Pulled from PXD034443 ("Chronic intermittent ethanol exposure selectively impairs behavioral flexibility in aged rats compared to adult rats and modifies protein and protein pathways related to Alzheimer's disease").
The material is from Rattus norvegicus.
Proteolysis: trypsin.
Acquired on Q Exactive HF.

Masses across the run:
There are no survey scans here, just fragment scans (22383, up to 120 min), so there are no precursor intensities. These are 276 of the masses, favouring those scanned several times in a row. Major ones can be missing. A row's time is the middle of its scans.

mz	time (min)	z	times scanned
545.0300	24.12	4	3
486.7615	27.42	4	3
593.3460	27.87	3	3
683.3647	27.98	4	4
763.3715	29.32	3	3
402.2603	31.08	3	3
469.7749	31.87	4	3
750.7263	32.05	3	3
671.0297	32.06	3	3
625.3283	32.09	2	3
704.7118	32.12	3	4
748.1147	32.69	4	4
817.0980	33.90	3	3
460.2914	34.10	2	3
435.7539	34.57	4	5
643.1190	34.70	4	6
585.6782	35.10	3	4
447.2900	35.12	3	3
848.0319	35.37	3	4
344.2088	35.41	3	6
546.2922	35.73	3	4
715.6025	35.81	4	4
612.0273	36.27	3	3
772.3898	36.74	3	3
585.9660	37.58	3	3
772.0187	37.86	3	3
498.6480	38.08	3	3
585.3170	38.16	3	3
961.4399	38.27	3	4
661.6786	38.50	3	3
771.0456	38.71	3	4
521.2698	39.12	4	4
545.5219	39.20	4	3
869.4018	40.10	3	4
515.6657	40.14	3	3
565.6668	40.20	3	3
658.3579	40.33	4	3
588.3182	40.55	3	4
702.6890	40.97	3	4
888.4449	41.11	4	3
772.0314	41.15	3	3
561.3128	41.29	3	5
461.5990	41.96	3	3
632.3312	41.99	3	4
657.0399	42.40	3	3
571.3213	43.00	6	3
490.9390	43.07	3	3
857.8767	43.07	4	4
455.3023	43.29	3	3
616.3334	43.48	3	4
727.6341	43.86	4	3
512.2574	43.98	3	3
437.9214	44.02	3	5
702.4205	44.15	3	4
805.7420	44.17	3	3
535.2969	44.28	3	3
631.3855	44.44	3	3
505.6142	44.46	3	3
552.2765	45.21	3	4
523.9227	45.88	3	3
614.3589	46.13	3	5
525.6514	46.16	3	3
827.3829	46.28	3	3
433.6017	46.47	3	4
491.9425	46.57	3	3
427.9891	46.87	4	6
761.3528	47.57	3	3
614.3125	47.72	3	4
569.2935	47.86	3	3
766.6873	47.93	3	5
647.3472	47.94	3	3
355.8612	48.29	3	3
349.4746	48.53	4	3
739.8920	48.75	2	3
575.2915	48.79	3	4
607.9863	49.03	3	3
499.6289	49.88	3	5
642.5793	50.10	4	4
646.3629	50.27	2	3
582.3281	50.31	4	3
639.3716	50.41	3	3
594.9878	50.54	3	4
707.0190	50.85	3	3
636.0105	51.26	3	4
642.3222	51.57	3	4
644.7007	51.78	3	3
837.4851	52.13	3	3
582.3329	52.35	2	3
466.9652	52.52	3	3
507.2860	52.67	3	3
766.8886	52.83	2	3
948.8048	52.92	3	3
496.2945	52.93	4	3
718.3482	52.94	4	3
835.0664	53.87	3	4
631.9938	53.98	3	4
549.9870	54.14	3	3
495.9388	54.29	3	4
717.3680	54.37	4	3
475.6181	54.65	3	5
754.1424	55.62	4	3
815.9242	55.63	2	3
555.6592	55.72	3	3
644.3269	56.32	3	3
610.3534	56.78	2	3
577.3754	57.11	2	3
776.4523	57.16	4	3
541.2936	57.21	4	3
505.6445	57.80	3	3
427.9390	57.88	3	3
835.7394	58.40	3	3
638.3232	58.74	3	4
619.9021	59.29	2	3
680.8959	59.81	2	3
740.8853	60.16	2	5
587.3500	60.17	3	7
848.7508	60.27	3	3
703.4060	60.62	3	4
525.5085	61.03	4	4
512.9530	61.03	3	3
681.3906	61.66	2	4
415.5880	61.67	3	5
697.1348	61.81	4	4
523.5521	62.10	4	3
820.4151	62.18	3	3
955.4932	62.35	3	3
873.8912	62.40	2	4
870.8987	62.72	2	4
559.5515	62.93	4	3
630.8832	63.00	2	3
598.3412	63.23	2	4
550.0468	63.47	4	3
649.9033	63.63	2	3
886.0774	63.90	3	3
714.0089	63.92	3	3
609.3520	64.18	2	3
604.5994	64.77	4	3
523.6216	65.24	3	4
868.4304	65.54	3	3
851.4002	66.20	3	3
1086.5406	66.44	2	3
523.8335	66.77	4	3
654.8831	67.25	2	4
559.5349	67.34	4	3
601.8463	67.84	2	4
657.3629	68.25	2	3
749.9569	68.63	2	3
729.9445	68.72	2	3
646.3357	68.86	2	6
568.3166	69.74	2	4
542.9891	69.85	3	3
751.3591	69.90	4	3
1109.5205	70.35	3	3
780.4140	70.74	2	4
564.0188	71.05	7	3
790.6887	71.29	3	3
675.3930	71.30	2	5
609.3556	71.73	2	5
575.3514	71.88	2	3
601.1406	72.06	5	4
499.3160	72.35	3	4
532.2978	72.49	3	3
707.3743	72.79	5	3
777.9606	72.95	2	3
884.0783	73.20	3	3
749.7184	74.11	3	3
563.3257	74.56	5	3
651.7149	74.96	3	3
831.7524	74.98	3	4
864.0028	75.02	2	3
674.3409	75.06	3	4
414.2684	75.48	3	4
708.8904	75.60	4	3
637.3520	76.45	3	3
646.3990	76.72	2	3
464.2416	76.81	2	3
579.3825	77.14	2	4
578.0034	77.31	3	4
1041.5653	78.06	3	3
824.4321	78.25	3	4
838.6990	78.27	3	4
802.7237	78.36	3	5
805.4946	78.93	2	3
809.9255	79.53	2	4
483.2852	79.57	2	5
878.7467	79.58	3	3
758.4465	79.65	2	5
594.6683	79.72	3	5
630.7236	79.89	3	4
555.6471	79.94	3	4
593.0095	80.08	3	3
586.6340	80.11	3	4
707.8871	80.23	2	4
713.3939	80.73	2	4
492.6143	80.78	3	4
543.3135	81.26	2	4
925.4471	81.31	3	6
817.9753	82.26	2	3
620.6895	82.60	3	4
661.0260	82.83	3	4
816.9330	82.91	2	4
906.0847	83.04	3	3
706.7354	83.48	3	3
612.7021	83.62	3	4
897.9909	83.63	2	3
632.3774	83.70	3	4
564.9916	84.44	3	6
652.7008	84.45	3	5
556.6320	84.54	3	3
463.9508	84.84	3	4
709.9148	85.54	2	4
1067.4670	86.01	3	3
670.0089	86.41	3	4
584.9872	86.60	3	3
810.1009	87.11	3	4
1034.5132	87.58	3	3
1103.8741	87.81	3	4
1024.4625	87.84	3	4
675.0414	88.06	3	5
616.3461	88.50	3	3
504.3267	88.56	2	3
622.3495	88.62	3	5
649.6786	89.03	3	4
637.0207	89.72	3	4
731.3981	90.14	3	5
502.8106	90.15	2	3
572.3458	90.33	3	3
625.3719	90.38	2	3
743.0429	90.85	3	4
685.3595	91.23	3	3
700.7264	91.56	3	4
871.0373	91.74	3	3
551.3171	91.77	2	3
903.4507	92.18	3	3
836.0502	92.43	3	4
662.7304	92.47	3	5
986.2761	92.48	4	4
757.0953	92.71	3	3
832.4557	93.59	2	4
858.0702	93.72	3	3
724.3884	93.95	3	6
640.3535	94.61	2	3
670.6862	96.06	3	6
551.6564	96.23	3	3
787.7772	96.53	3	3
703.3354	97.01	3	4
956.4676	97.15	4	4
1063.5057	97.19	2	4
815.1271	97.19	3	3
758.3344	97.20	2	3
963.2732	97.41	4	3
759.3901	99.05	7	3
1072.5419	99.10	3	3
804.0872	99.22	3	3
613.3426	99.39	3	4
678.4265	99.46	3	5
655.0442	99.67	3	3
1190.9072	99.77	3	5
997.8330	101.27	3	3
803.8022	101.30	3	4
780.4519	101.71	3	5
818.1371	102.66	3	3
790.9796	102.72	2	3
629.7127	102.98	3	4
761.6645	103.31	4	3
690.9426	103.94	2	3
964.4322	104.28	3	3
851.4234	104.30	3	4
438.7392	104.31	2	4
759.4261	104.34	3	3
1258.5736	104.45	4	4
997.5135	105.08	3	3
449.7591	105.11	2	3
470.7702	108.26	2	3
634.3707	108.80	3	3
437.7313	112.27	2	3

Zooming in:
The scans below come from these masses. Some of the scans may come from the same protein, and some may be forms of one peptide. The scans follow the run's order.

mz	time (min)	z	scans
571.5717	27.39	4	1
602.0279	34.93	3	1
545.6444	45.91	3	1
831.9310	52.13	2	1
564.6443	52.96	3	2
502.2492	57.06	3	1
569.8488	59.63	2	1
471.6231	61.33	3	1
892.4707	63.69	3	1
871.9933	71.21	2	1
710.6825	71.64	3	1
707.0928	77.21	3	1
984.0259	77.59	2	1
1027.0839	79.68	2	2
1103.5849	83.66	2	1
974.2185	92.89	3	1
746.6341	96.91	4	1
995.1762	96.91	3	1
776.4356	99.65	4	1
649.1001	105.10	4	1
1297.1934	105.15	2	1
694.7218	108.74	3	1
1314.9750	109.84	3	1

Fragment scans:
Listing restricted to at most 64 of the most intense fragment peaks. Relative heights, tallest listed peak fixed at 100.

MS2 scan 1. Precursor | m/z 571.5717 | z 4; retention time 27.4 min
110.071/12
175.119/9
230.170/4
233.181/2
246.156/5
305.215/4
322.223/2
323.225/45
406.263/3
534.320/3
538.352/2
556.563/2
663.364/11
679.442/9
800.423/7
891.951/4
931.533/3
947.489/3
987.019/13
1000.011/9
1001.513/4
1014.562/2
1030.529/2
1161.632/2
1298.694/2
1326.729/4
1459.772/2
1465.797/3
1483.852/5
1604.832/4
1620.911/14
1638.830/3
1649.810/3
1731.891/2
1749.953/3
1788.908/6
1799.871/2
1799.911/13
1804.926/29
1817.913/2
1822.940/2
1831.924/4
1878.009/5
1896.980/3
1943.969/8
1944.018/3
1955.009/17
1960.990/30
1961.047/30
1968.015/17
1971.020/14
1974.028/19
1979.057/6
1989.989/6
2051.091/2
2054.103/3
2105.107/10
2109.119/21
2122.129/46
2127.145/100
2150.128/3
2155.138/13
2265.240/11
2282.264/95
Labelled peaks: no assignments
Candidates: no peptide assigned

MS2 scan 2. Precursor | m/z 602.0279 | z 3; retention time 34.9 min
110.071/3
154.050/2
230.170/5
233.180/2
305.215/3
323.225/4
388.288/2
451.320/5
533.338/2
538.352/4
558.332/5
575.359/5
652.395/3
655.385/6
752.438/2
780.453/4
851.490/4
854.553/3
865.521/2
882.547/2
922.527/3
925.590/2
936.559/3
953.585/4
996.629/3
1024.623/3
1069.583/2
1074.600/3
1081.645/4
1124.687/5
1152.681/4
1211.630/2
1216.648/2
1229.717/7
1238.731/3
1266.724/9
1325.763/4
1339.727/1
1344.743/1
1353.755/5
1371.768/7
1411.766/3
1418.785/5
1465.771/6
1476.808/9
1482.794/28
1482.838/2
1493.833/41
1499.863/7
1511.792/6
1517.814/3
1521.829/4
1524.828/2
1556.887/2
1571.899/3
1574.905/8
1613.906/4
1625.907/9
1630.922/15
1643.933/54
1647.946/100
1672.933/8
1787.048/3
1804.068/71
Labelled peaks: [(451.320, "y1 +K[TMTpro]"), (538.352, "y2 +S"), (652.395, "y3 +N"), (780.453, "y5 +GA"), (851.490, "y6 +A"), (922.527, "y7 +A"), (1229.717, "y10 +PPL"), (575.359, "b2 +[TMTpro]-NR"), (882.547, "b5 +PPL"), (953.585, "b6 +A"), (1024.623, "b7 +A"), (1081.645, "b8 +G"), (1152.681, "b9 +A"), (1266.724, "b10 +N"), (1353.755, "b11 +S"), (558.332, "b2-NH3"), (655.385, "b3-NH3"), (752.438, "b4-NH3"), (865.521, "b5-NH3"), (936.559, "b6-NH3"), (854.553, "a5"), (925.590, "a6"), (996.629, "a7"), (1124.687, "a9"), (1238.731, "a10"), (1325.763, "a11"), (1804.068, "parent"), (305.215, "cleaved tag")]
Candidates:
#1 [TMTpro]-NRPPLAAGANSK[TMTpro] [99%]
Source protein: Lamina-associated polypeptide 2, isoform beta (Tmpo, Q62733)

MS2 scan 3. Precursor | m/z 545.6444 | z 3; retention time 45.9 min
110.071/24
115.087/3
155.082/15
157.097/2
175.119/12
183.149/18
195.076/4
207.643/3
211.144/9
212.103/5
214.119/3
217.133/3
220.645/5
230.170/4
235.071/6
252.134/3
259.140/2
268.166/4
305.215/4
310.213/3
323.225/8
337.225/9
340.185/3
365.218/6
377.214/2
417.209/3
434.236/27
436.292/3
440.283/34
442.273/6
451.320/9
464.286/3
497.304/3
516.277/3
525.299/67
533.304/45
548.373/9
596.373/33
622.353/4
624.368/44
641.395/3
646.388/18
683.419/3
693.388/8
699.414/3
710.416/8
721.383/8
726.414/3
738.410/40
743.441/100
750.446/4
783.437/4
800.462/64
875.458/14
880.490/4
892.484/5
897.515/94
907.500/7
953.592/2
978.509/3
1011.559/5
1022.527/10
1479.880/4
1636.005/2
Labelled peaks: [(175.119, "y1 +R"), (377.214, "y3 +TT"), (434.236, "y4 +G"), (533.304, "y5 +V"), (646.388, "y6 +I"), (743.441, "y7 +P"), (800.462, "y8 +G"), (897.515, "y9 +P"), (1011.559, "y10 +N"), (525.299, "b2 +[TMTpro]-YG"), (624.368, "b3 +V"), (738.410, "b4 +N"), (892.484, "b6 +PG"), (259.140, "y2-NH3"), (417.209, "y4-NH3"), (516.277, "y5-NH3"), (726.414, "y7-NH3"), (783.437, "y8-NH3"), (880.490, "y9-NH3"), (721.383, "b4-NH3"), (875.458, "b6-NH3"), (440.283, "a1"), (497.304, "a2"), (596.373, "a3"), (710.416, "a4"), (155.082, "PG internal"), (157.097, "GV internal"), (183.149, "PI-CO internal"), (211.144, "PI internal"), (212.103, "NP internal"), (214.119, "VN internal"), (252.134, "PGP internal"), (268.166, "GPI internal"), (310.213, "PIV internal"), (365.218, "PGPI internal"), (464.286, "PGPIV internal"), (305.215, "cleaved tag")]
Candidates:
#1 [TMTpro]-YGVNPGPIVGTTR [99%]
Source protein: Lamina-associated polypeptide 2, isoform beta (Tmpo, Q62733)

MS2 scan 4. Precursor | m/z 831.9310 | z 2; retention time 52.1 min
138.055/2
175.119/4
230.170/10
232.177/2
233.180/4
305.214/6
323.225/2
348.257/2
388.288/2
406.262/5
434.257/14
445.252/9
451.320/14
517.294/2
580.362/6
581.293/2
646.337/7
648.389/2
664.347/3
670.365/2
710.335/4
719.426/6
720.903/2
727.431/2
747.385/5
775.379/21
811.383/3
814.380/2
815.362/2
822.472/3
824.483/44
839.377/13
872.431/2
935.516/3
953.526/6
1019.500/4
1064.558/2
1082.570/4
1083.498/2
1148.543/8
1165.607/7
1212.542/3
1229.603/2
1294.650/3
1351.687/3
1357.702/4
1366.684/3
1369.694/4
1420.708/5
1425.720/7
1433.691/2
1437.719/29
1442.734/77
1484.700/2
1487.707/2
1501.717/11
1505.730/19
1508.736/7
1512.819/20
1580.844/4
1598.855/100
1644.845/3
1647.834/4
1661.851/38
Labelled peaks: [(451.320, "y1 +K[TMTpro]"), (580.362, "y2 +E"), (727.431, "y3 +F"), (824.483, "y4 +P"), (953.526, "y5 +E"), (1082.570, "y6 +E"), (1229.603, "y7 +M[Oxidation]"), (434.257, "b1 +[TMTpro]-E"), (581.293, "b2 +M[Oxidation]"), (710.335, "b3 +E"), (839.377, "b4 +E"), (1083.498, "b6 +PF"), (1212.542, "b7 +E"), (935.516, "y5-H2O"), (1064.558, "y6-H2O"), (1165.607, "y7-CH4SO"), (517.294, "b2-CH4SO"), (646.337, "b3-CH4SO"), (775.379, "b4-CH4SO"), (872.431, "b5-CH4SO"), (1019.500, "b6-CH4SO"), (1148.543, "b7-CH4SO"), (406.262, "a1"), (811.383, "a4"), (305.214, "cleaved tag")]
Candidates:
#1 [TMTpro]-EM[Oxidation]EEPFEK[TMTpro] [99%]
Source protein: Adenylosuccinate lyase (Adsl, A6HSY1)

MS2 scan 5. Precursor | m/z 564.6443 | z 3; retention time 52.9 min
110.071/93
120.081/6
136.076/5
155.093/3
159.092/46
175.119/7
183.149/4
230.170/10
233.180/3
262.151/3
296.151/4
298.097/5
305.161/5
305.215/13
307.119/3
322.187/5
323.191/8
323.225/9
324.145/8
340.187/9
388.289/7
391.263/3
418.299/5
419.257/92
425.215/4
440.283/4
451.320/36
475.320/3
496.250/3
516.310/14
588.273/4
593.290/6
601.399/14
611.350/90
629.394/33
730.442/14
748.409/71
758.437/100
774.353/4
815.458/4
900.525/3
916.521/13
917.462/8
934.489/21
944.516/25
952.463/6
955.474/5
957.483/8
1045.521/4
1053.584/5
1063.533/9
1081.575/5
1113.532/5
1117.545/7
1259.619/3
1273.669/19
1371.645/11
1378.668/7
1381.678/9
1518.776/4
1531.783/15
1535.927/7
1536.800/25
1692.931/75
Labelled peaks: [(451.320, "y1 +K[TMTpro]"), (611.350, "y2 +C[Carbamidomethyl]"), (748.409, "y3 +H"), (934.489, "y4 +W"), (1063.533, "y5 +E"), (1273.669, "y7 +PL"), (419.257, "b1 +[TMTpro]-N"), (516.310, "b2 +P"), (629.394, "b3 +L"), (758.437, "b4 +E"), (944.516, "b5 +W"), (1081.575, "b6 +H"), (917.462, "y4-NH3"), (1045.521, "y5-H2O"), (391.263, "a1"), (601.399, "a3"), (730.442, "a4"), (916.521, "a5"), (1053.584, "a6"), (296.151, "WH-CO internal"), (298.097, "HC[Carbamidomethyl] internal"), (324.145, "WH internal"), (340.187, "PLE internal"), (110.071, "imm(H)"), (159.092, "imm(W)"), (305.215, "cleaved tag")]
Candidates:
#1 [TMTpro]-NPLEWHC[Carbamidomethyl]K[TMTpro] [99%]
Source protein: Neurofibromin (Nf1, P97526)

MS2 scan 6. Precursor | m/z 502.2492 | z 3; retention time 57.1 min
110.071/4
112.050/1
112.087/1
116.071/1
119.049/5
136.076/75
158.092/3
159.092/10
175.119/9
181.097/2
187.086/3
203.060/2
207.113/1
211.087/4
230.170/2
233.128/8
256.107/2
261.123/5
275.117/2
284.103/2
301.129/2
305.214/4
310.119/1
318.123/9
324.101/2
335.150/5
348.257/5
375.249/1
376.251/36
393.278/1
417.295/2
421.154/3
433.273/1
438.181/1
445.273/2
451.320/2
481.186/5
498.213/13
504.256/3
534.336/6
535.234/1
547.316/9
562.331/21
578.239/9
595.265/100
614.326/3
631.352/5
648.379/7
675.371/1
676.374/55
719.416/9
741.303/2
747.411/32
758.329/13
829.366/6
Labelled peaks: [(175.119, "y1 +R"), (335.150, "y2 +C[Carbamidomethyl]"), (498.213, "y3 +Y"), (595.265, "y4 +P"), (758.329, "y5 +Y"), (829.366, "y6 +A"), (376.251, "b1 +[TMTpro]-A"), (562.331, "b2 +W"), (676.374, "b3 +N"), (747.411, "b4 +A"), (158.092, "y1-NH3"), (318.123, "y2-NH3"), (481.186, "y3-NH3"), (578.239, "y4-NH3"), (741.303, "y5-NH3"), (348.257, "a1"), (534.336, "a2"), (648.379, "a3"), (719.416, "a4"), (233.128, "YP-CO internal"), (261.123, "YP internal"), (301.129, "WN internal"), (324.101, "YC[Carbamidomethyl] internal"), (421.154, "PYC[Carbamidomethyl] internal"), (535.234, "WNAY internal"), (112.087, "imm(R-NH3)"), (136.076, "imm(Y)"), (159.092, "imm(W)"), (305.214, "cleaved tag")]
Candidates:
#1 [TMTpro]-AWNAYPYC[Carbamidomethyl]R [99%]
Source protein: Phosphatidylinositol transfer protein alpha isoform (Pitpna, P16446) (or a close relative)

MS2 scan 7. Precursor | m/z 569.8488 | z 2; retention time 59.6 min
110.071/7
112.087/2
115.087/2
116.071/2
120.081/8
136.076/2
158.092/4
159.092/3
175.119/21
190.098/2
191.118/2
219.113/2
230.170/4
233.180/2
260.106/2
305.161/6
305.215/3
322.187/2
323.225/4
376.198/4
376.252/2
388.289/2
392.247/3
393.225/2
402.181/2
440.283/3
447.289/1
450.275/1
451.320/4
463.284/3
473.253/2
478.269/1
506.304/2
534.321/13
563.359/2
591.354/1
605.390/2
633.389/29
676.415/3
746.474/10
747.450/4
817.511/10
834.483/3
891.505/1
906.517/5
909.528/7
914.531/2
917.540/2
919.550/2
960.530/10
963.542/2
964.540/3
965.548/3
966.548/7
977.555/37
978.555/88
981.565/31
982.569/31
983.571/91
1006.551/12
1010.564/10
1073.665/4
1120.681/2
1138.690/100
Labelled peaks: [(175.119, "y1 +R"), (322.187, "y2 +F"), (393.225, "y3 +A"), (506.304, "y4 +I"), (676.415, "y6 +AV"), (747.450, "y7 +A"), (392.247, "b1 +[TMTpro]-S"), (463.284, "b2 +A"), (534.321, "b3 +A"), (633.389, "b4 +V"), (746.474, "b5 +I"), (817.511, "b6 +A"), (158.092, "y1-NH3"), (305.161, "y2-NH3"), (376.198, "y3-NH3"), (605.390, "a4"), (1138.690, "parent"), (112.087, "imm(R-NH3)"), (120.081, "imm(F)"), (305.215, "cleaved tag")]
Candidates:
#1 [TMTpro]-SAAVIAFR [99%]
Source protein: Neurofibromin (Nf1, P97526)

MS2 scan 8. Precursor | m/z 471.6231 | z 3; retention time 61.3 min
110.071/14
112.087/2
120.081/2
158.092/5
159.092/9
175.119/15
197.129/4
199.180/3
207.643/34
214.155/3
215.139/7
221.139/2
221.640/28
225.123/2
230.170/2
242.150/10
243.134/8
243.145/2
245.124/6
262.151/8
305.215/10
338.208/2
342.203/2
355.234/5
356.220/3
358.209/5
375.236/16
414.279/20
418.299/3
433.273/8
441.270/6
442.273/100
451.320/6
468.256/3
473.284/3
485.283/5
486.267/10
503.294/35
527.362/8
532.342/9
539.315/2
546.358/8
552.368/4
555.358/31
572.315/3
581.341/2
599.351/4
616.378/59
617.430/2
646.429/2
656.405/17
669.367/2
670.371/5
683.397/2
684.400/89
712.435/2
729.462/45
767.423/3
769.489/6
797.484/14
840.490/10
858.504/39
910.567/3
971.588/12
Labelled peaks: [(175.119, "y1 +R"), (262.151, "y2 +S"), (375.236, "y3 +L"), (503.294, "y4 +Q"), (616.378, "y5 +L"), (729.462, "y6 +I"), (858.504, "y7 +E"), (971.588, "y8 +L"), (442.273, "b1 +[TMTpro]-H"), (221.640, "b1^2"), (555.358, "b2 +L"), (684.400, "b3 +E"), (797.484, "b4 +I"), (910.567, "b5 +L"), (158.092, "y1-NH3"), (245.124, "y2-NH3"), (358.209, "y3-NH3"), (485.283, "y4-H2O"), (486.267, "y4-NH3"), (243.145, "y4-H2O^2"), (599.351, "y5-NH3"), (712.435, "y6-NH3"), (840.490, "y7-H2O"), (414.279, "a1"), (527.362, "a2"), (656.405, "a3"), (769.489, "a4"), (214.155, "LQ-CO internal"), (215.139, "LE-CO internal"), (225.123, "LE-H2O internal"), (242.150, "LQ internal"), (243.134, "LE internal"), (338.208, "LEI-H2O internal"), (355.234, "ILQ internal"), (356.220, "LEI internal"), (110.071, "imm(H)"), (112.087, "imm(R-NH3)"), (305.215, "cleaved tag")]
Candidates:
#1 [TMTpro]-HLEILQLSR [99%]
Source protein: Leucine rich repeat containing 4C (Predicted), isoform CRA_a (Lrrc4c, A6HNL6)

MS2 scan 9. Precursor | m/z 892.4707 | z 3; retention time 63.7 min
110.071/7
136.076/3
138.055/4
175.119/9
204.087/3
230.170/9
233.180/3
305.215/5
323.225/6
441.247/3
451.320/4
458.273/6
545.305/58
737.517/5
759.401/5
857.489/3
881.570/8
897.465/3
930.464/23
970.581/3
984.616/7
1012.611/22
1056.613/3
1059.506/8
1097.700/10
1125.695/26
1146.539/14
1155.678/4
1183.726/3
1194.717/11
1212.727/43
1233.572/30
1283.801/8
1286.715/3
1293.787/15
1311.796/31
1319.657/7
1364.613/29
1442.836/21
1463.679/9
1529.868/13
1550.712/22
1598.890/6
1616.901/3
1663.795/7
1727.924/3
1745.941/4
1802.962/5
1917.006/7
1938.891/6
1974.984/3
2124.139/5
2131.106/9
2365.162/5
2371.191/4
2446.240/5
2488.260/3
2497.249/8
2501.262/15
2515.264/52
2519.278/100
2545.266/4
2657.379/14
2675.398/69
Labelled peaks: [(175.119, "y1 +R"), (458.273, "y4 +PVS"), (545.305, "y5 +S"), (759.401, "y7 +VD"), (930.464, "y9 +GN"), (1059.506, "y10 +E"), (1146.539, "y11 +S"), (1233.572, "y12 +S"), (1364.613, "y13 +M"), (1463.679, "y14 +V"), (1550.712, "y15 +S"), (1663.795, "y16 +I"), (1938.891, "y19 +GSM"), (737.517, "b1 +[TMTpro]-K[TMTpro]"), (881.570, "b3 +GS"), (1012.611, "b4 +M"), (1125.695, "b5 +I"), (1212.727, "b6 +S"), (1311.796, "b7 +V"), (1442.836, "b8 +M"), (1529.868, "b9 +S"), (1616.901, "b10 +S"), (1745.941, "b11 +E"), (1802.962, "b12 +G"), (1917.006, "b13 +N"), (2131.106, "b15 +VD"), (441.247, "y4-NH3"), (1194.717, "b6-H2O"), (1293.787, "b7-H2O"), (1598.890, "b10-H2O"), (1727.924, "b11-H2O"), (984.616, "a4"), (1097.700, "a5"), (1283.801, "a7"), (2675.398, "parent"), (305.215, "cleaved tag")]
Candidates:
#1 [TMTpro]-K[TMTpro]GSMISVMSSEGNVDSPVSR [99%]
Source protein: Neurofibromin (Nf1, P97526)

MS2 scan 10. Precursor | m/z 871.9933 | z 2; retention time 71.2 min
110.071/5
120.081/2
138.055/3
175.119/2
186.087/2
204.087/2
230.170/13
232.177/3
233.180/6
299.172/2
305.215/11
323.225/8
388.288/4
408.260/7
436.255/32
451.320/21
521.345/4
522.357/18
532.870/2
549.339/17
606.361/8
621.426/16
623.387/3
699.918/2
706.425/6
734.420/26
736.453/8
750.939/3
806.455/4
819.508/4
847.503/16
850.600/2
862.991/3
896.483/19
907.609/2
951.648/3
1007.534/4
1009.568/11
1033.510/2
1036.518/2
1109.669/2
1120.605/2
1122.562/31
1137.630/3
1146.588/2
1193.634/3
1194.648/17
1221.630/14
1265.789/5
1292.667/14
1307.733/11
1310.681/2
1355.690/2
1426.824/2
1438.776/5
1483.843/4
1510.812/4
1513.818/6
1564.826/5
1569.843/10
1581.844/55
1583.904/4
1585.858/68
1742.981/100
Labelled peaks: [(451.320, "y1 +K[TMTpro]"), (522.357, "y2 +A"), (621.426, "y3 +V"), (736.453, "y4 +D"), (896.483, "y5 +C[Carbamidomethyl]"), (1009.568, "y6 +I"), (1137.630, "y7 +Q"), (1194.648, "y8 +G"), (1307.733, "y9 +I"), (436.255, "b1 +[TMTpro]-M"), (549.339, "b2 +I"), (606.361, "b3 +G"), (734.420, "b4 +Q"), (847.503, "b5 +I"), (1007.534, "b6 +C[Carbamidomethyl]"), (1122.562, "b7 +D"), (1221.630, "b8 +V"), (1292.667, "b9 +A"), (1120.605, "y7-NH3"), (408.260, "a1"), (521.345, "a2"), (706.425, "a4"), (819.508, "a5"), (1193.634, "a8"), (862.991, "parent-H2O^2"), (1742.981, "parent"), (186.087, "GQ internal"), (299.172, "IGQ internal"), (305.215, "cleaved tag")]
Candidates:
#1 [TMTpro]-MIGQIC[Carbamidomethyl]DVAK[TMTpro] [99%]
Source protein: Tuberin (Tsc2, P49816)

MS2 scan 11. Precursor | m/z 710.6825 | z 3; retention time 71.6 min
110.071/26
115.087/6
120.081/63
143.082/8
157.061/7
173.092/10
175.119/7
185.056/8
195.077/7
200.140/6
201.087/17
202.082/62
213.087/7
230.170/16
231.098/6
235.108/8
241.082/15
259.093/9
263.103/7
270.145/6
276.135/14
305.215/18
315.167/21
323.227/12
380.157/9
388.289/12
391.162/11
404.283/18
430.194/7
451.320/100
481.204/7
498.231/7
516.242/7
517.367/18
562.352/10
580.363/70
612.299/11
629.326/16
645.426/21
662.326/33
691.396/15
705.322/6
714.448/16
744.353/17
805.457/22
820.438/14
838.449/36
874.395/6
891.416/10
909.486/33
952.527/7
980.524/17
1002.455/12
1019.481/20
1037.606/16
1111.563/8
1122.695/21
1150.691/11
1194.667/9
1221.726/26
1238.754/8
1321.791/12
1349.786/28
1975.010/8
Labelled peaks: [(451.320, "y1 +K[TMTpro]"), (580.363, "y2 +E"), (838.449, "y4 +EE"), (909.486, "y5 +A"), (980.524, "y6 +A"), (1111.563, "y7 +M"), (202.082, "b2 +SN"), (315.167, "b3 +L"), (516.242, "b5 +SN"), (629.326, "b6 +I"), (744.353, "b7 +D"), (891.416, "b8 +F"), (1019.481, "b9 +Q"), (562.352, "y2-H2O"), (691.396, "y3-H2O"), (820.438, "y4-H2O"), (185.056, "b2-NH3"), (498.231, "b5-H2O"), (612.299, "b6-NH3"), (874.395, "b8-NH3"), (1002.455, "b9-NH3"), (115.087, "AA-CO internal"), (143.082, "AA internal"), (173.092, "AE-CO internal"), (201.087, "AE internal"), (231.098, "EE-CO internal"), (235.108, "DF-CO internal"), (241.082, "EE-H2O internal"), (259.093, "EE internal"), (263.103, "DF internal"), (276.135, "FQ internal"), (391.162, "DFQ internal"), (430.194, "SNID internal"), (120.081, "imm(F)"), (305.215, "cleaved tag")]
Candidates:
#1 SNLSNIDFQMAAEEEK[TMTpro] [99%]
Source protein: Adenylosuccinate lyase (Adsl, A6HSY1)

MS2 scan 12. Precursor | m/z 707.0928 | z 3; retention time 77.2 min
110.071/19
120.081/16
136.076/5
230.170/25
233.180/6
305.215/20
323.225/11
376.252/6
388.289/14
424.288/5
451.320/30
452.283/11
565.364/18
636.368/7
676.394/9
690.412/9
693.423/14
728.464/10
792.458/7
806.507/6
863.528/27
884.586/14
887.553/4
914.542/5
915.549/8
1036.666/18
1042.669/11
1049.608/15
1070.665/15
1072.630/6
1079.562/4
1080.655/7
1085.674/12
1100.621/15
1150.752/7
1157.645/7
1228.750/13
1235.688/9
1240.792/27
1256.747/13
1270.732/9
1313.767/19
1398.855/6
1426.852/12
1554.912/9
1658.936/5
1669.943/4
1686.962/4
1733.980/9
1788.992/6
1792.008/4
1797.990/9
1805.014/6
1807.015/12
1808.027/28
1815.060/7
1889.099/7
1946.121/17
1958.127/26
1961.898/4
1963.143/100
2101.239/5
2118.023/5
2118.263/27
Labelled peaks: [(451.320, "y1 +K[TMTpro]"), (565.364, "y2 +N"), (693.423, "y3 +Q"), (806.507, "y4 +L"), (863.528, "y5 +G"), (1049.608, "y6 +W"), (1235.688, "y7 +W"), (452.283, "b1 +[TMTpro]-F"), (884.586, "b2 +K[TMTpro]"), (1070.665, "b3 +W"), (1256.747, "b4 +W"), (1313.767, "b5 +G"), (1426.852, "b6 +L"), (1554.912, "b7 +Q"), (676.394, "y3-NH3"), (424.288, "a1"), (1042.669, "a3"), (1228.750, "a4"), (1398.855, "a6"), (120.081, "imm(F)"), (305.215, "cleaved tag")]
Candidates:
#1 [TMTpro]-FK[TMTpro]WWGLQNK[TMTpro] [99%]
Source protein: Phosphatidylinositol transfer protein alpha isoform (Pitpna, P16446)

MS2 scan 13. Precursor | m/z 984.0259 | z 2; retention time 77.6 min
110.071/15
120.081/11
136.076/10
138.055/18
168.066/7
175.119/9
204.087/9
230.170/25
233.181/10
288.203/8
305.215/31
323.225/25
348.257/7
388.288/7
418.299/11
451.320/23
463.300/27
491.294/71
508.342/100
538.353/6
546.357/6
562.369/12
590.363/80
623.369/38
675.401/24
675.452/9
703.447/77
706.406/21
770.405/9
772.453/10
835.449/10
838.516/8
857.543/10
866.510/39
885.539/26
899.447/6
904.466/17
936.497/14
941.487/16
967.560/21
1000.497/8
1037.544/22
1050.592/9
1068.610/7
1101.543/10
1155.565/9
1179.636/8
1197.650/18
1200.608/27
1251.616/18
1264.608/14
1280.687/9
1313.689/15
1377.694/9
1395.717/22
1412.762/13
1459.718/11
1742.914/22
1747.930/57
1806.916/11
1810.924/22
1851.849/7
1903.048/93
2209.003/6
Labelled peaks: [(451.320, "y1 +K[TMTpro]"), (508.342, "y2 +G"), (623.369, "y3 +N[Deamidated]"), (770.405, "y4 +M[Oxidation]"), (899.447, "y5 +E"), (1000.497, "y6 +T"), (1101.543, "y7 +T"), (1264.608, "y8 +Y"), (1377.694, "y9 +I"), (491.294, "b1 +[TMTpro]-W"), (590.363, "b2 +V"), (703.447, "b3 +I"), (866.510, "b4 +Y"), (967.560, "b5 +T"), (1068.610, "b6 +T"), (1197.650, "b7 +E"), (1459.718, "b9 +M[Oxidation]N[Deamidated]"), (706.406, "y4-CH4SO"), (835.449, "y5-CH4SO"), (936.497, "y6-CH4SO"), (1037.544, "y7-CH4SO"), (1200.608, "y8-CH4SO"), (1313.689, "y9-CH4SO"), (1412.762, "y10-CH4SO"), (1050.592, "b6-H2O"), (1179.636, "b7-H2O"), (1280.687, "b8-CH4SO"), (1395.717, "b9-CH4SO"), (463.300, "a1"), (562.369, "a2"), (675.452, "a3"), (838.516, "a4"), (136.076, "imm(Y)"), (305.215, "cleaved tag")]
Candidates:
#1 [TMTpro]-WVIYTTEM[Oxidation]N[Deamidated]GK[TMTpro] [99%]
Source protein: NADH dehydrogenase [ubiquinone] 1 alpha subcomplex subunit 12 (Ndufa12, F1LXA0)

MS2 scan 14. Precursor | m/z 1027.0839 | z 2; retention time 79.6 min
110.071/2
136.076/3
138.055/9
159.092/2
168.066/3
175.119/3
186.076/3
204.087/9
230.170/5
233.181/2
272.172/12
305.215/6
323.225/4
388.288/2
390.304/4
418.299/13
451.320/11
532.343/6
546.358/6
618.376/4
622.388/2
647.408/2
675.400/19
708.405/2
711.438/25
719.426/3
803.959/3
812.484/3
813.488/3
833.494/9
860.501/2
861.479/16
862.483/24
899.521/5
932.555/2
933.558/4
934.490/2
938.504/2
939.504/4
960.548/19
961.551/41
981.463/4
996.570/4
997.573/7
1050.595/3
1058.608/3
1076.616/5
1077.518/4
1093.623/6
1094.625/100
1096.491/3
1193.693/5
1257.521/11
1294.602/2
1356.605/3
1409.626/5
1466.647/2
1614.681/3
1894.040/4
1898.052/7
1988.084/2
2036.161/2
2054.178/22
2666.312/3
Labelled peaks: [(451.320, "y1 +K[TMTpro]"), (711.438, "y3 +PY"), (812.484, "y4 +T"), (899.521, "y5 +S"), (996.570, "y6 +P"), (1093.623, "y7 +P"), (418.299, "b1 +[TMTpro]-I"), (546.358, "b2 +Q"), (675.400, "b3 +E"), (861.479, "b4 +W"), (960.548, "b5 +V"), (390.304, "a1"), (647.408, "a3"), (932.555, "a5"), (136.076, "imm(Y)"), (159.092, "imm(W)"), (305.215, "cleaved tag")]
Candidates:
#1 [TMTpro]-IQEWVPPSTPYK[TMTpro] [99%]
Source protein: NADH dehydrogenase [ubiquinone] 1 alpha subcomplex subunit 12 (Ndufa12, F1LXA0)

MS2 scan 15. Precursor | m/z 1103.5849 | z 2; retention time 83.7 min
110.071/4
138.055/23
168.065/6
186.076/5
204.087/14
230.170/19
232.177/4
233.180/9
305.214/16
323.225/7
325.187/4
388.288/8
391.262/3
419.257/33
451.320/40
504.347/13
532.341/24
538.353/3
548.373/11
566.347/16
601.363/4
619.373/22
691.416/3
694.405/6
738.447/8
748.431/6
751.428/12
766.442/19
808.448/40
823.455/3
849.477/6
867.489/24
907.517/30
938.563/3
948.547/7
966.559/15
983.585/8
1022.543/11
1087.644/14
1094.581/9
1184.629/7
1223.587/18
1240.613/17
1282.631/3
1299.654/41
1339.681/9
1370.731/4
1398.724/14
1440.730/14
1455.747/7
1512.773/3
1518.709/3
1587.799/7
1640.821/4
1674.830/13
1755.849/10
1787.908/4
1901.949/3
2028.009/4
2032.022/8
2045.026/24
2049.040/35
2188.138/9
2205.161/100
Labelled peaks: [(451.320, "y1 +K[TMTpro]"), (566.347, "y2 +D"), (694.405, "y3 +Q"), (751.428, "y4 +G"), (808.448, "y5 +G"), (907.517, "y6 +V"), (1022.543, "y7 +D"), (1240.613, "y8 +W[Dioxidation]"), (1339.681, "y9 +V"), (1440.730, "y10 +T"), (1587.799, "y11 +F"), (1674.830, "y12 +S"), (1787.908, "y13 +I"), (419.257, "b1 +[TMTpro]-N"), (532.341, "b2 +I"), (619.373, "b3 +S"), (766.442, "b4 +F"), (867.489, "b5 +T"), (966.559, "b6 +V"), (1184.629, "b7 +W[Dioxidation]"), (1299.654, "b8 +D"), (1398.724, "b9 +V"), (1455.747, "b10 +G"), (1512.773, "b11 +G"), (1640.821, "b12 +Q"), (1755.849, "b13 +D"), (1223.587, "y8-NH3"), (601.363, "b3-H2O"), (748.431, "b4-H2O"), (849.477, "b5-H2O"), (948.547, "b6-H2O"), (1282.631, "b8-NH3"), (391.262, "a1"), (504.347, "a2"), (738.447, "a4"), (938.563, "a6"), (1370.731, "a9"), (1094.581, "parent-H2O^2"), (305.214, "cleaved tag")]
Candidates:
#1 [TMTpro]-NISFTVW[Dioxidation]DVGGQDK[TMTpro] [90%]
Source protein: ADP-ribosylation factor 1 (Arf1, P84079) (or a close relative)

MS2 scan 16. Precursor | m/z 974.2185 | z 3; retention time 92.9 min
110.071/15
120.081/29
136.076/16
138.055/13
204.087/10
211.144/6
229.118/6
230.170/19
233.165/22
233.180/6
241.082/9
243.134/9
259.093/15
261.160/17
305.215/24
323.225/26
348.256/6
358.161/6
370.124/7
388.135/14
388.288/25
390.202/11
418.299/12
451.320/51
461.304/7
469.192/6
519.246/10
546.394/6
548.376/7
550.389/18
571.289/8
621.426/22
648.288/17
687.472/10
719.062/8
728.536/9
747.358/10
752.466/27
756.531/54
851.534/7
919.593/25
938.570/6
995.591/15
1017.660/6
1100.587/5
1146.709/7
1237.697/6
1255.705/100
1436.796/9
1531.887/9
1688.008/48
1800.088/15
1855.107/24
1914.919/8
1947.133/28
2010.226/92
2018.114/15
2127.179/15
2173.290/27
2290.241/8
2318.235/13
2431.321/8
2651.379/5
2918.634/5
Labelled peaks: [(451.320, "y1 +K[TMTpro]"), (550.389, "y2 +V"), (621.426, "y3 +A"), (752.466, "y4 +M"), (851.534, "y5 +V"), (938.570, "y6 +S"), (995.591, "y7 +G"), (1255.705, "y9 +PY"), (1688.008, "y10 +K[TMTpro]"), (261.160, "b2 +FL"), (390.202, "b3 +E"), (519.246, "b4 +E"), (648.288, "b5 +E"), (747.358, "b6 +V"), (1237.697, "y9-H2O"), (233.165, "a2"), (358.161, "EEV internal"), (370.124, "EEE-H2O internal"), (388.135, "EEE internal"), (756.531, "PLLK[TMTpro] internal"), (120.081, "imm(F)"), (136.076, "imm(Y)"), (305.215, "cleaved tag")]
Candidates:
#1 FLEEEVYPLLK[TMTpro]PYGSVMAVK[TMTpro] [99%]
Source protein: Adenylosuccinate lyase (Adsl, A6HSY1)

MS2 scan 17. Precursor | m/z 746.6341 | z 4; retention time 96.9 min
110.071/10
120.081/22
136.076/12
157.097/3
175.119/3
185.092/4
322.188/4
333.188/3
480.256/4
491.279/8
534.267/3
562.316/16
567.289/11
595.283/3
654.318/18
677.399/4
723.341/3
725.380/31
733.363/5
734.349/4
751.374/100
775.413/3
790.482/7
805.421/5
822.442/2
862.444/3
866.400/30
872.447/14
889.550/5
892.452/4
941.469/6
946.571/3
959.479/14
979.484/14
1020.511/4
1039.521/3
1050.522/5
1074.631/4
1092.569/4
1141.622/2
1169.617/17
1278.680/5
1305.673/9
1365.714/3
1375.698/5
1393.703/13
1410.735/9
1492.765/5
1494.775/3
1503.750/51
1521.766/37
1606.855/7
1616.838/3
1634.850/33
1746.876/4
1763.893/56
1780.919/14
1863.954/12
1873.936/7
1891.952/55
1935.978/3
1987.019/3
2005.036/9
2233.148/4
Labelled peaks: [(175.119, "y1 +R"), (333.188, "y3 +TG"), (480.256, "y4 +F"), (567.289, "y5 +S"), (654.318, "y6 +S"), (751.374, "y7 +P"), (866.400, "y8 +D"), (979.484, "y9 +L"), (1092.569, "y10 +L"), (491.279, "b2 +[TMTpro]-AD"), (562.316, "b3 +A"), (725.380, "b4 +Y"), (872.447, "b5 +F"), (959.479, "b6 +S"), (1169.617, "b8 +PI"), (1393.703, "b10 +HS"), (1521.766, "b11 +Q"), (1634.850, "b12 +L"), (1763.893, "b13 +E"), (1891.952, "b14 +Q"), (2005.036, "b15 +L"), (2233.148, "b17 +LD"), (733.363, "y7-H2O"), (734.349, "y7-NH3"), (941.469, "b6-H2O"), (1375.698, "b10-H2O"), (1503.750, "b11-H2O"), (1616.838, "b12-H2O"), (1746.876, "b13-NH3"), (1873.936, "b14-H2O"), (1987.019, "b15-H2O"), (1141.622, "a8"), (1365.714, "a10"), (1606.855, "a12"), (1863.954, "a14"), (157.097, "SP-CO internal"), (185.092, "SP internal"), (110.071, "imm(H)"), (120.081, "imm(F)"), (136.076, "imm(Y)")]
Candidates:
#1 [TMTpro]-ADAYFSPIHSQLEQLLDPSSFTGR [99%]
Source protein: Adenylosuccinate lyase (Adsl, A6HSY1)

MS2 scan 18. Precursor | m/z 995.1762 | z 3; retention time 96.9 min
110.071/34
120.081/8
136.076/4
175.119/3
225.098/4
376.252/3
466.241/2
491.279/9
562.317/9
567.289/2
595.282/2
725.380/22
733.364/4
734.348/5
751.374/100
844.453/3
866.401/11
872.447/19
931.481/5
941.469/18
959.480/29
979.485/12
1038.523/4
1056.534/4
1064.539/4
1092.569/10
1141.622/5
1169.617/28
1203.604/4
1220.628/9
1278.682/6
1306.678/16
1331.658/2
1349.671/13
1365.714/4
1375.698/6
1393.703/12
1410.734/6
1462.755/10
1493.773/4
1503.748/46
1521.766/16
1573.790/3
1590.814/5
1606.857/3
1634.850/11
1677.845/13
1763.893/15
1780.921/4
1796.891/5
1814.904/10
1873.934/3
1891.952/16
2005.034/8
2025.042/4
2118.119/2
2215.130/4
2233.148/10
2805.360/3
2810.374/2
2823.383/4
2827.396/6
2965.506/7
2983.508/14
Same neutral mass as scan 17, at another charge and at about the same time. Shared peaks include scan 17's b15, b17, y1, y5, y7, y8, y9 and y10.
Labelled peaks: [(175.119, "y1 +R"), (567.289, "y5"), (751.374, "y7 +PS"), (866.401, "y8 +D"), (979.485, "y9 +L"), (1092.569, "y10 +L"), (1220.628, "y11 +Q"), (1349.671, "y12 +E"), (1462.755, "y13 +L"), (1590.814, "y14 +Q"), (1677.845, "y15 +S"), (1814.904, "y16 +H"), (2025.042, "y18 +PI"), (376.252, "b1 +[TMTpro]-A"), (491.279, "b2 +D"), (562.317, "b3 +A"), (725.380, "b4 +Y"), (872.447, "b5 +F"), (959.480, "b6 +S"), (1056.534, "b7 +P"), (1169.617, "b8 +I"), (1306.678, "b9 +H"), (1393.703, "b10 +S"), (1521.766, "b11 +Q"), (1634.850, "b12 +L"), (1763.893, "b13 +E"), (1891.952, "b14 +Q"), (2005.034, "b15 +L"), (2118.119, "b16 +L"), (2233.148, "b17 +D"), (733.364, "y7-H2O"), (734.348, "y7-NH3"), (1203.604, "y11-NH3"), (1331.658, "y12-H2O"), (1573.790, "y14-NH3"), (1796.891, "y16-H2O"), (941.469, "b6-H2O"), (1038.523, "b7-H2O"), (1375.698, "b10-H2O"), (1503.748, "b11-H2O"), (1873.934, "b14-H2O"), (2215.130, "b17-H2O"), (844.453, "a5"), (931.481, "a6"), (1141.622, "a8"), (1278.682, "a9"), (1365.714, "a10"), (1493.773, "a11"), (1606.857, "a12"), (2983.508, "parent"), (225.098, "HS internal"), (466.241, "IHSQ internal"), (110.071, "imm(H)"), (120.081, "imm(F)"), (136.076, "imm(Y)")]
Candidates:
#1 [TMTpro]-ADAYFSPIHSQLEQLLDPSSFTGR [99%]
Source protein: Adenylosuccinate lyase (Adsl, A6HSY1)

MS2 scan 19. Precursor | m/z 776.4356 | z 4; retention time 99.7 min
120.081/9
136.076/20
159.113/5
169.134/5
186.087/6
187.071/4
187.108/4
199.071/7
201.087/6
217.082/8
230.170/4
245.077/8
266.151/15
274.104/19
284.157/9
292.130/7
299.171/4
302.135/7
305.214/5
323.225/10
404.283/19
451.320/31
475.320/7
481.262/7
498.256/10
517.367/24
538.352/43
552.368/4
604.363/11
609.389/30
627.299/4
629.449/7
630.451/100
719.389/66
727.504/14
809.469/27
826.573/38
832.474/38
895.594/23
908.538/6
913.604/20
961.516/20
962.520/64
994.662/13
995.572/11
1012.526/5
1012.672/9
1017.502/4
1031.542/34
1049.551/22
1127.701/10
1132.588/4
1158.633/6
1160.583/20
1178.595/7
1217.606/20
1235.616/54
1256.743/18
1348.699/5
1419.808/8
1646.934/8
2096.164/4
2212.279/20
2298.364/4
Labelled peaks: [(451.320, "y1 +K[TMTpro]"), (538.352, "y2 +S"), (609.389, "y3 +A"), (809.469, "y5 +AE"), (908.538, "y6 +V"), (995.572, "y7 +S"), (1158.633, "y8 +Y"), (404.283, "b1 +[TMTpro]-V"), (517.367, "b2 +I"), (630.451, "b3 +L"), (727.504, "b4 +P"), (826.573, "b5 +V"), (913.604, "b6 +S"), (1012.672, "b7 +V"), (1127.701, "b8 +D"), (1256.743, "b9 +E"), (1419.808, "b10 +Y"), (1646.934, "b12 +QV"), (895.594, "b6-H2O"), (994.662, "b7-H2O"), (159.113, "VS-CO internal"), (186.087, "GQ internal"), (187.108, "VS internal"), (201.087, "AE internal"), (217.082, "DE-CO internal"), (245.077, "DE internal"), (292.130, "YQ internal"), (299.171, "GQL internal"), (302.135, "SVD internal"), (498.256, "PVSVD internal"), (627.299, "PVSVDE internal"), (136.076, "imm(Y)"), (305.214, "cleaved tag")]
Candidates:
#1 [TMTpro]-VILPVSVDEYQVGQLYSVAEASK[TMTpro] [99%]
Source protein: Phosphatidylinositol transfer protein alpha isoform (Pitpna, P16446)

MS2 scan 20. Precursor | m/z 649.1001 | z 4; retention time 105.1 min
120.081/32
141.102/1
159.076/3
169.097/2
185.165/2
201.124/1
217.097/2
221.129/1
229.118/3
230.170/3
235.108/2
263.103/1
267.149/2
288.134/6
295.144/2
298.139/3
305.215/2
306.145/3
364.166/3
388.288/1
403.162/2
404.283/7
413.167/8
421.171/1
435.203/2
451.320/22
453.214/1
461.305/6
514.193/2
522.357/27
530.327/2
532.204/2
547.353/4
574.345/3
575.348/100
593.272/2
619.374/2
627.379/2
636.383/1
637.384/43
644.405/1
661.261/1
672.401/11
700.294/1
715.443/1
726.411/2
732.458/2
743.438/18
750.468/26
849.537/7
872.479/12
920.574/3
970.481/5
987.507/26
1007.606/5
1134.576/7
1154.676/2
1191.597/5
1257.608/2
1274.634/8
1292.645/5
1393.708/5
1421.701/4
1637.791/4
Labelled peaks: [(451.320, "y1 +K[TMTpro]"), (522.357, "y2 +A"), (637.384, "y3 +D"), (750.468, "y4 +I"), (849.537, "y5 +V"), (920.574, "y6 +A"), (1007.606, "y7 +S"), (1154.676, "y8 +F"), (404.283, "b1 +[TMTpro]-V"), (461.305, "b2 +G"), (575.348, "b3 +N"), (672.401, "b4 +P"), (743.438, "b5 +A"), (872.479, "b6 +E"), (987.507, "b7 +D"), (1134.576, "b8 +F"), (1191.597, "b9 +G"), (1292.645, "b10 +T"), (619.374, "y3-H2O"), (732.458, "y4-H2O"), (726.411, "b5-NH3"), (970.481, "b7-NH3"), (1274.634, "b10-H2O"), (1421.701, "b11-H2O"), (547.353, "a3"), (644.405, "a4"), (715.443, "a5"), (141.102, "PA-CO internal"), (159.076, "GT internal"), (169.097, "PA internal"), (201.124, "ID-CO internal"), (217.097, "FS-H2O internal"), (229.118, "ID internal"), (235.108, "FS internal"), (263.103, "DF internal"), (267.149, "FF-CO internal"), (288.134, "FGT-H2O internal"), (295.144, "FF internal"), (298.139, "PAE internal"), (306.145, "FGT internal"), (413.167, "PAED internal"), (421.171, "DFGT internal"), (453.214, "FGTF internal"), (120.081, "imm(F)"), (305.215, "cleaved tag")]
Candidates:
#1 [TMTpro]-VGNPAEDFGTFFSAVIDAK[TMTpro] [99%]
Source protein: Delta-1-pyrroline-5-carboxylate dehydrogenase, mitochondrial (Aldh4a1, P0C2X9)

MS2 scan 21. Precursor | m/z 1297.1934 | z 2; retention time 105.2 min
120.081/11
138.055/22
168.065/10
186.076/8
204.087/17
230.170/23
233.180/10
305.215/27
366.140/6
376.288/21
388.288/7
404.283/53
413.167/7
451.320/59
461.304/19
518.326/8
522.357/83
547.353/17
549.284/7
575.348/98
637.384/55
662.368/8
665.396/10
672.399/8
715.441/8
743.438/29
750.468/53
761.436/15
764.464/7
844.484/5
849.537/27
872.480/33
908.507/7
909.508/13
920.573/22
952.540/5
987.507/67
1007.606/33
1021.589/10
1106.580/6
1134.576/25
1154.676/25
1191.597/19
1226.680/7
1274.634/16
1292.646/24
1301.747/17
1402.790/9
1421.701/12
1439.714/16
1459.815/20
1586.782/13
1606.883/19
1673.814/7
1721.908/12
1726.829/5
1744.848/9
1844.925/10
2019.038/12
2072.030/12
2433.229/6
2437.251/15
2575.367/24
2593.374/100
The same neutral mass as scan 20, at another charge and at about the same time. Shared peaks include that scan's y1, y2, y3, y4, y5, y6, y7 and y8.
Labelled peaks: [(451.320, "y1 +K[TMTpro]"), (522.357, "y2 +A"), (637.384, "y3 +D"), (750.468, "y4 +I"), (849.537, "y5 +V"), (920.573, "y6 +A"), (1007.606, "y7 +S"), (1154.676, "y8 +F"), (1301.747, "y9 +F"), (1402.790, "y10 +T"), (1459.815, "y11 +G"), (1606.883, "y12 +F"), (1721.908, "y13 +D"), (2019.038, "y16 +PAE"), (404.283, "b1 +[TMTpro]-V"), (461.304, "b2 +G"), (575.348, "b3 +N"), (672.399, "b4 +P"), (743.438, "b5 +A"), (872.480, "b6 +E"), (987.507, "b7 +D"), (1134.576, "b8 +F"), (1191.597, "b9 +G"), (1292.646, "b10 +T"), (1439.714, "b11 +F"), (1586.782, "b12 +F"), (1673.814, "b13 +S"), (1744.848, "b14 +A"), (2072.030, "b17 +VID"), (1274.634, "b10-H2O"), (1421.701, "b11-H2O"), (1726.829, "b14-H2O"), (376.288, "a1"), (547.353, "a3"), (715.441, "a5"), (844.484, "a6"), (1106.580, "a8"), (2593.374, "parent"), (413.167, "PAED internal"), (120.081, "imm(F)"), (305.215, "cleaved tag")]
Candidates:
#1 [TMTpro]-VGNPAEDFGTFFSAVIDAK[TMTpro] [99%]
Source protein: Delta-1-pyrroline-5-carboxylate dehydrogenase, mitochondrial (Aldh4a1, P0C2X9)

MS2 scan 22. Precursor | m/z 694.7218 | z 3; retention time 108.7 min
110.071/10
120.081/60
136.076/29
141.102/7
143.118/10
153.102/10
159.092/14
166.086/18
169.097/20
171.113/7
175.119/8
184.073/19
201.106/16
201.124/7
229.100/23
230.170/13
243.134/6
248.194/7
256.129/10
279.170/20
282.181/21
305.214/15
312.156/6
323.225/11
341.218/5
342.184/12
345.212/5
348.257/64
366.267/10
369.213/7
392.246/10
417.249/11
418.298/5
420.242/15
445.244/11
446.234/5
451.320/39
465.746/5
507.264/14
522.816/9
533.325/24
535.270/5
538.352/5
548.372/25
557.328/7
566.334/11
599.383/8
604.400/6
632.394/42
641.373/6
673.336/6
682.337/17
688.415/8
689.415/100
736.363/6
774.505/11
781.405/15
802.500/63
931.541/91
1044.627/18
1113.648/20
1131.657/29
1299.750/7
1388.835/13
Labelled peaks: [(166.086, "y1 +F"), (279.170, "y2 +L"), (507.264, "y4 +PM"), (420.242, "b1 +[TMTpro]-D"), (533.325, "b2 +L"), (632.394, "b3 +V"), (689.415, "b4 +G"), (802.500, "b5 +L"), (931.541, "b6 +E"), (1044.627, "b7 +L"), (1131.657, "b8 +S"), (1299.750, "b10 +PA"), (1113.648, "b8-H2O"), (392.246, "a1"), (604.400, "a3"), (774.505, "a5"), (141.102, "PA-CO internal"), (143.118, "GL-CO internal"), (169.097, "PA internal"), (171.113, "GL internal"), (201.106, "PM-CO internal"), (201.124, "LS internal"), (229.100, "PM internal"), (243.134, "LE internal"), (256.129, "SPA internal"), (282.181, "PAL internal"), (342.184, "PML internal"), (369.213, "LSPA internal"), (445.244, "PALY internal"), (673.336, "PALYPM internal"), (120.081, "imm(F)"), (136.076, "imm(Y)"), (305.214, "cleaved tag")]
Candidates:
#1 [TMTpro]-DLVGLELSPALYPMLF [99%]
Source protein: Neurofibromin (Nf1, P97526)

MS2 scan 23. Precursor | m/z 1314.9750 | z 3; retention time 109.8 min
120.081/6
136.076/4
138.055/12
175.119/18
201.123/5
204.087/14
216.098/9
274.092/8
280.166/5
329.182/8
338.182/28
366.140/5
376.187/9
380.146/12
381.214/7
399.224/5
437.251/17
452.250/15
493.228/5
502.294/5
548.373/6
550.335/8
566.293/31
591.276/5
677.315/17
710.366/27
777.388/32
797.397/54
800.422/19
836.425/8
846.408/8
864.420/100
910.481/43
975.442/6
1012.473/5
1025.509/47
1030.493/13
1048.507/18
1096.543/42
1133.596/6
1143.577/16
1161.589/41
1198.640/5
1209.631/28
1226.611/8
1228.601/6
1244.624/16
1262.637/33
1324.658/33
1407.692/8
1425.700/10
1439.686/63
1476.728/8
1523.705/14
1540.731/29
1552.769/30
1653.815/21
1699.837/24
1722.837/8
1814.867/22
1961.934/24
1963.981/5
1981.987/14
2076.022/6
Labelled peaks: [(175.119, "y1 +R"), (338.182, "y2 +Y"), (437.251, "y3 +V"), (550.335, "y4 +L"), (710.366, "y5 +C[Carbamidomethyl]"), (797.397, "y6 +S"), (910.481, "y7 +L"), (1025.509, "y8 +D"), (1096.543, "y9 +A"), (1209.631, "y10 +L"), (1324.658, "y11 +D"), (1439.686, "y12 +D"), (1552.769, "y13 +I"), (1699.837, "y14 +F"), (1814.867, "y15 +D"), (1961.934, "y16 +F"), (452.250, "b1 +[TMTpro]-M[Oxidation]"), (566.293, "b2 +N"), (777.388, "b4 +PN"), (864.420, "b5 +S"), (1048.507, "b7 +PS"), (1161.589, "b8 +I"), (1262.637, "b9 +T"), (1425.700, "b10 +Y"), (1540.731, "b11 +D"), (1653.815, "b12 +I"), (1981.987, "b15 +SQL"), (502.294, "b2-CH4SO"), (800.422, "b5-CH4SO"), (846.408, "b5-H2O"), (1030.493, "b7-H2O"), (1143.577, "b8-H2O"), (1198.640, "b9-CH4SO"), (1244.624, "b9-H2O"), (1407.692, "b10-H2O"), (1476.728, "b11-CH4SO"), (1523.705, "b11-NH3"), (1722.837, "b13-H2O"), (1963.981, "b15-H2O"), (836.425, "a5"), (1133.596, "a8"), (201.123, "SI internal"), (216.098, "SQ internal"), (329.182, "ISQ internal"), (376.187, "LFD internal"), (380.146, "TYD internal"), (399.224, "PSIT internal"), (493.228, "ITYD internal"), (677.315, "PSITYD internal"), (120.081, "imm(F)"), (136.076, "imm(Y)")]
Candidates:
#1 [TMTpro]-M[Oxidation]NPNSPSITYDISQLFDFIDDLADLSC[Carbamidomethyl]LVYR [99%]
Source protein: Enhancer of rudimentary homolog (Erh, A0A8I6GLN9)

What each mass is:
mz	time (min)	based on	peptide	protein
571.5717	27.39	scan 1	not assigned	-
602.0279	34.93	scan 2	[TMTpro]-NRPPLAAGANSK[TMTpro]	Tmpo
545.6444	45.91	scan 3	[TMTpro]-YGVNPGPIVGTTR	Tmpo
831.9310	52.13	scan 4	[TMTpro]-EM[Oxidation]EEPFEK[TMTpro]	Adsl
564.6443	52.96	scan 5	[TMTpro]-NPLEWHC[Carbamidomethyl]K[TMTpro]	Nf1
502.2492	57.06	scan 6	[TMTpro]-AWNAYPYC[Carbamidomethyl]R	Pitpna (or a close relative)
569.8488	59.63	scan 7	[TMTpro]-SAAVIAFR	Nf1
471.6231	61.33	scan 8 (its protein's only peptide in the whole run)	[TMTpro]-HLEILQLSR	Lrrc4c (rests on one peptide)
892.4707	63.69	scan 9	[TMTpro]-K[TMTpro]GSMISVMSSEGNVDSPVSR	Nf1
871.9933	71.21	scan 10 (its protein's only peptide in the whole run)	[TMTpro]-MIGQIC[Carbamidomethyl]DVAK[TMTpro]	Tsc2 (rests on one peptide)
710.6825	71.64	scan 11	SNLSNIDFQMAAEEEK[TMTpro]	Adsl
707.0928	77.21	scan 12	[TMTpro]-FK[TMTpro]WWGLQNK[TMTpro]	Pitpna
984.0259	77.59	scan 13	[TMTpro]-WVIYTTEM[Oxidation]N[Deamidated]GK[TMTpro]	Ndufa12
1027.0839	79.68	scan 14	[TMTpro]-IQEWVPPSTPYK[TMTpro]	Ndufa12
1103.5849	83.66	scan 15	[TMTpro]-NISFTVW[Dioxidation]DVGGQDK[TMTpro]	Arf1 (or a close relative)
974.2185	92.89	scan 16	FLEEEVYPLLK[TMTpro]PYGSVMAVK[TMTpro]	Adsl
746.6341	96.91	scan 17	[TMTpro]-ADAYFSPIHSQLEQLLDPSSFTGR	Adsl
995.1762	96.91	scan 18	[TMTpro]-ADAYFSPIHSQLEQLLDPSSFTGR	Adsl
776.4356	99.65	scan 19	[TMTpro]-VILPVSVDEYQVGQLYSVAEASK[TMTpro]	Pitpna
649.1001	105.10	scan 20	[TMTpro]-VGNPAEDFGTFFSAVIDAK[TMTpro]	Aldh4a1
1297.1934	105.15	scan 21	[TMTpro]-VGNPAEDFGTFFSAVIDAK[TMTpro]	Aldh4a1
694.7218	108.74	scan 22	[TMTpro]-DLVGLELSPALYPMLF	Nf1
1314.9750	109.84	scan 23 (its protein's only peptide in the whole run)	[TMTpro]-M[Oxidation]NPNSPSITYDISQLFDFIDDLADLSC[Carbamidomethyl]LVYR	Erh (rests on one peptide)

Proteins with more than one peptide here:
- Scans 2 and 3: 2 peptides of Lamina-associated polypeptide 2, isoform beta (Tmpo, Q62733). These scans cover residues 49-60 and 126-138 of its 452 residues.
- Scans 4, 11, 16, 17 and 18: 4 peptides of Adenylosuccinate lyase (Adsl, A6HSY1). These scans cover residues 67-82, 277-284, 429-452 and 460-479 of its 484 residues.
- Scans 5, 7, 9 and 22: 4 peptides of Neurofibromin (Nf1, P97526). These scans cover residues 876-895, 921-936, 2153-2160 and 2346-2353 of its 2820 residues.
- Scans 6, 12 and 19: 3 peptides of Phosphatidylinositol transfer protein alpha isoform (Pitpna, P16446). These scans cover residues 9-31, 88-96 and 201-209 of its 271 residues. 1 of the peptides could also come from a close relative.
- Scans 13 and 14: 2 peptides of NADH dehydrogenase [ubiquinone] 1 alpha subcomplex subunit 12 (Ndufa12, F1LXA0). These scans cover residues 65-75 and 138-149 of its 149 residues.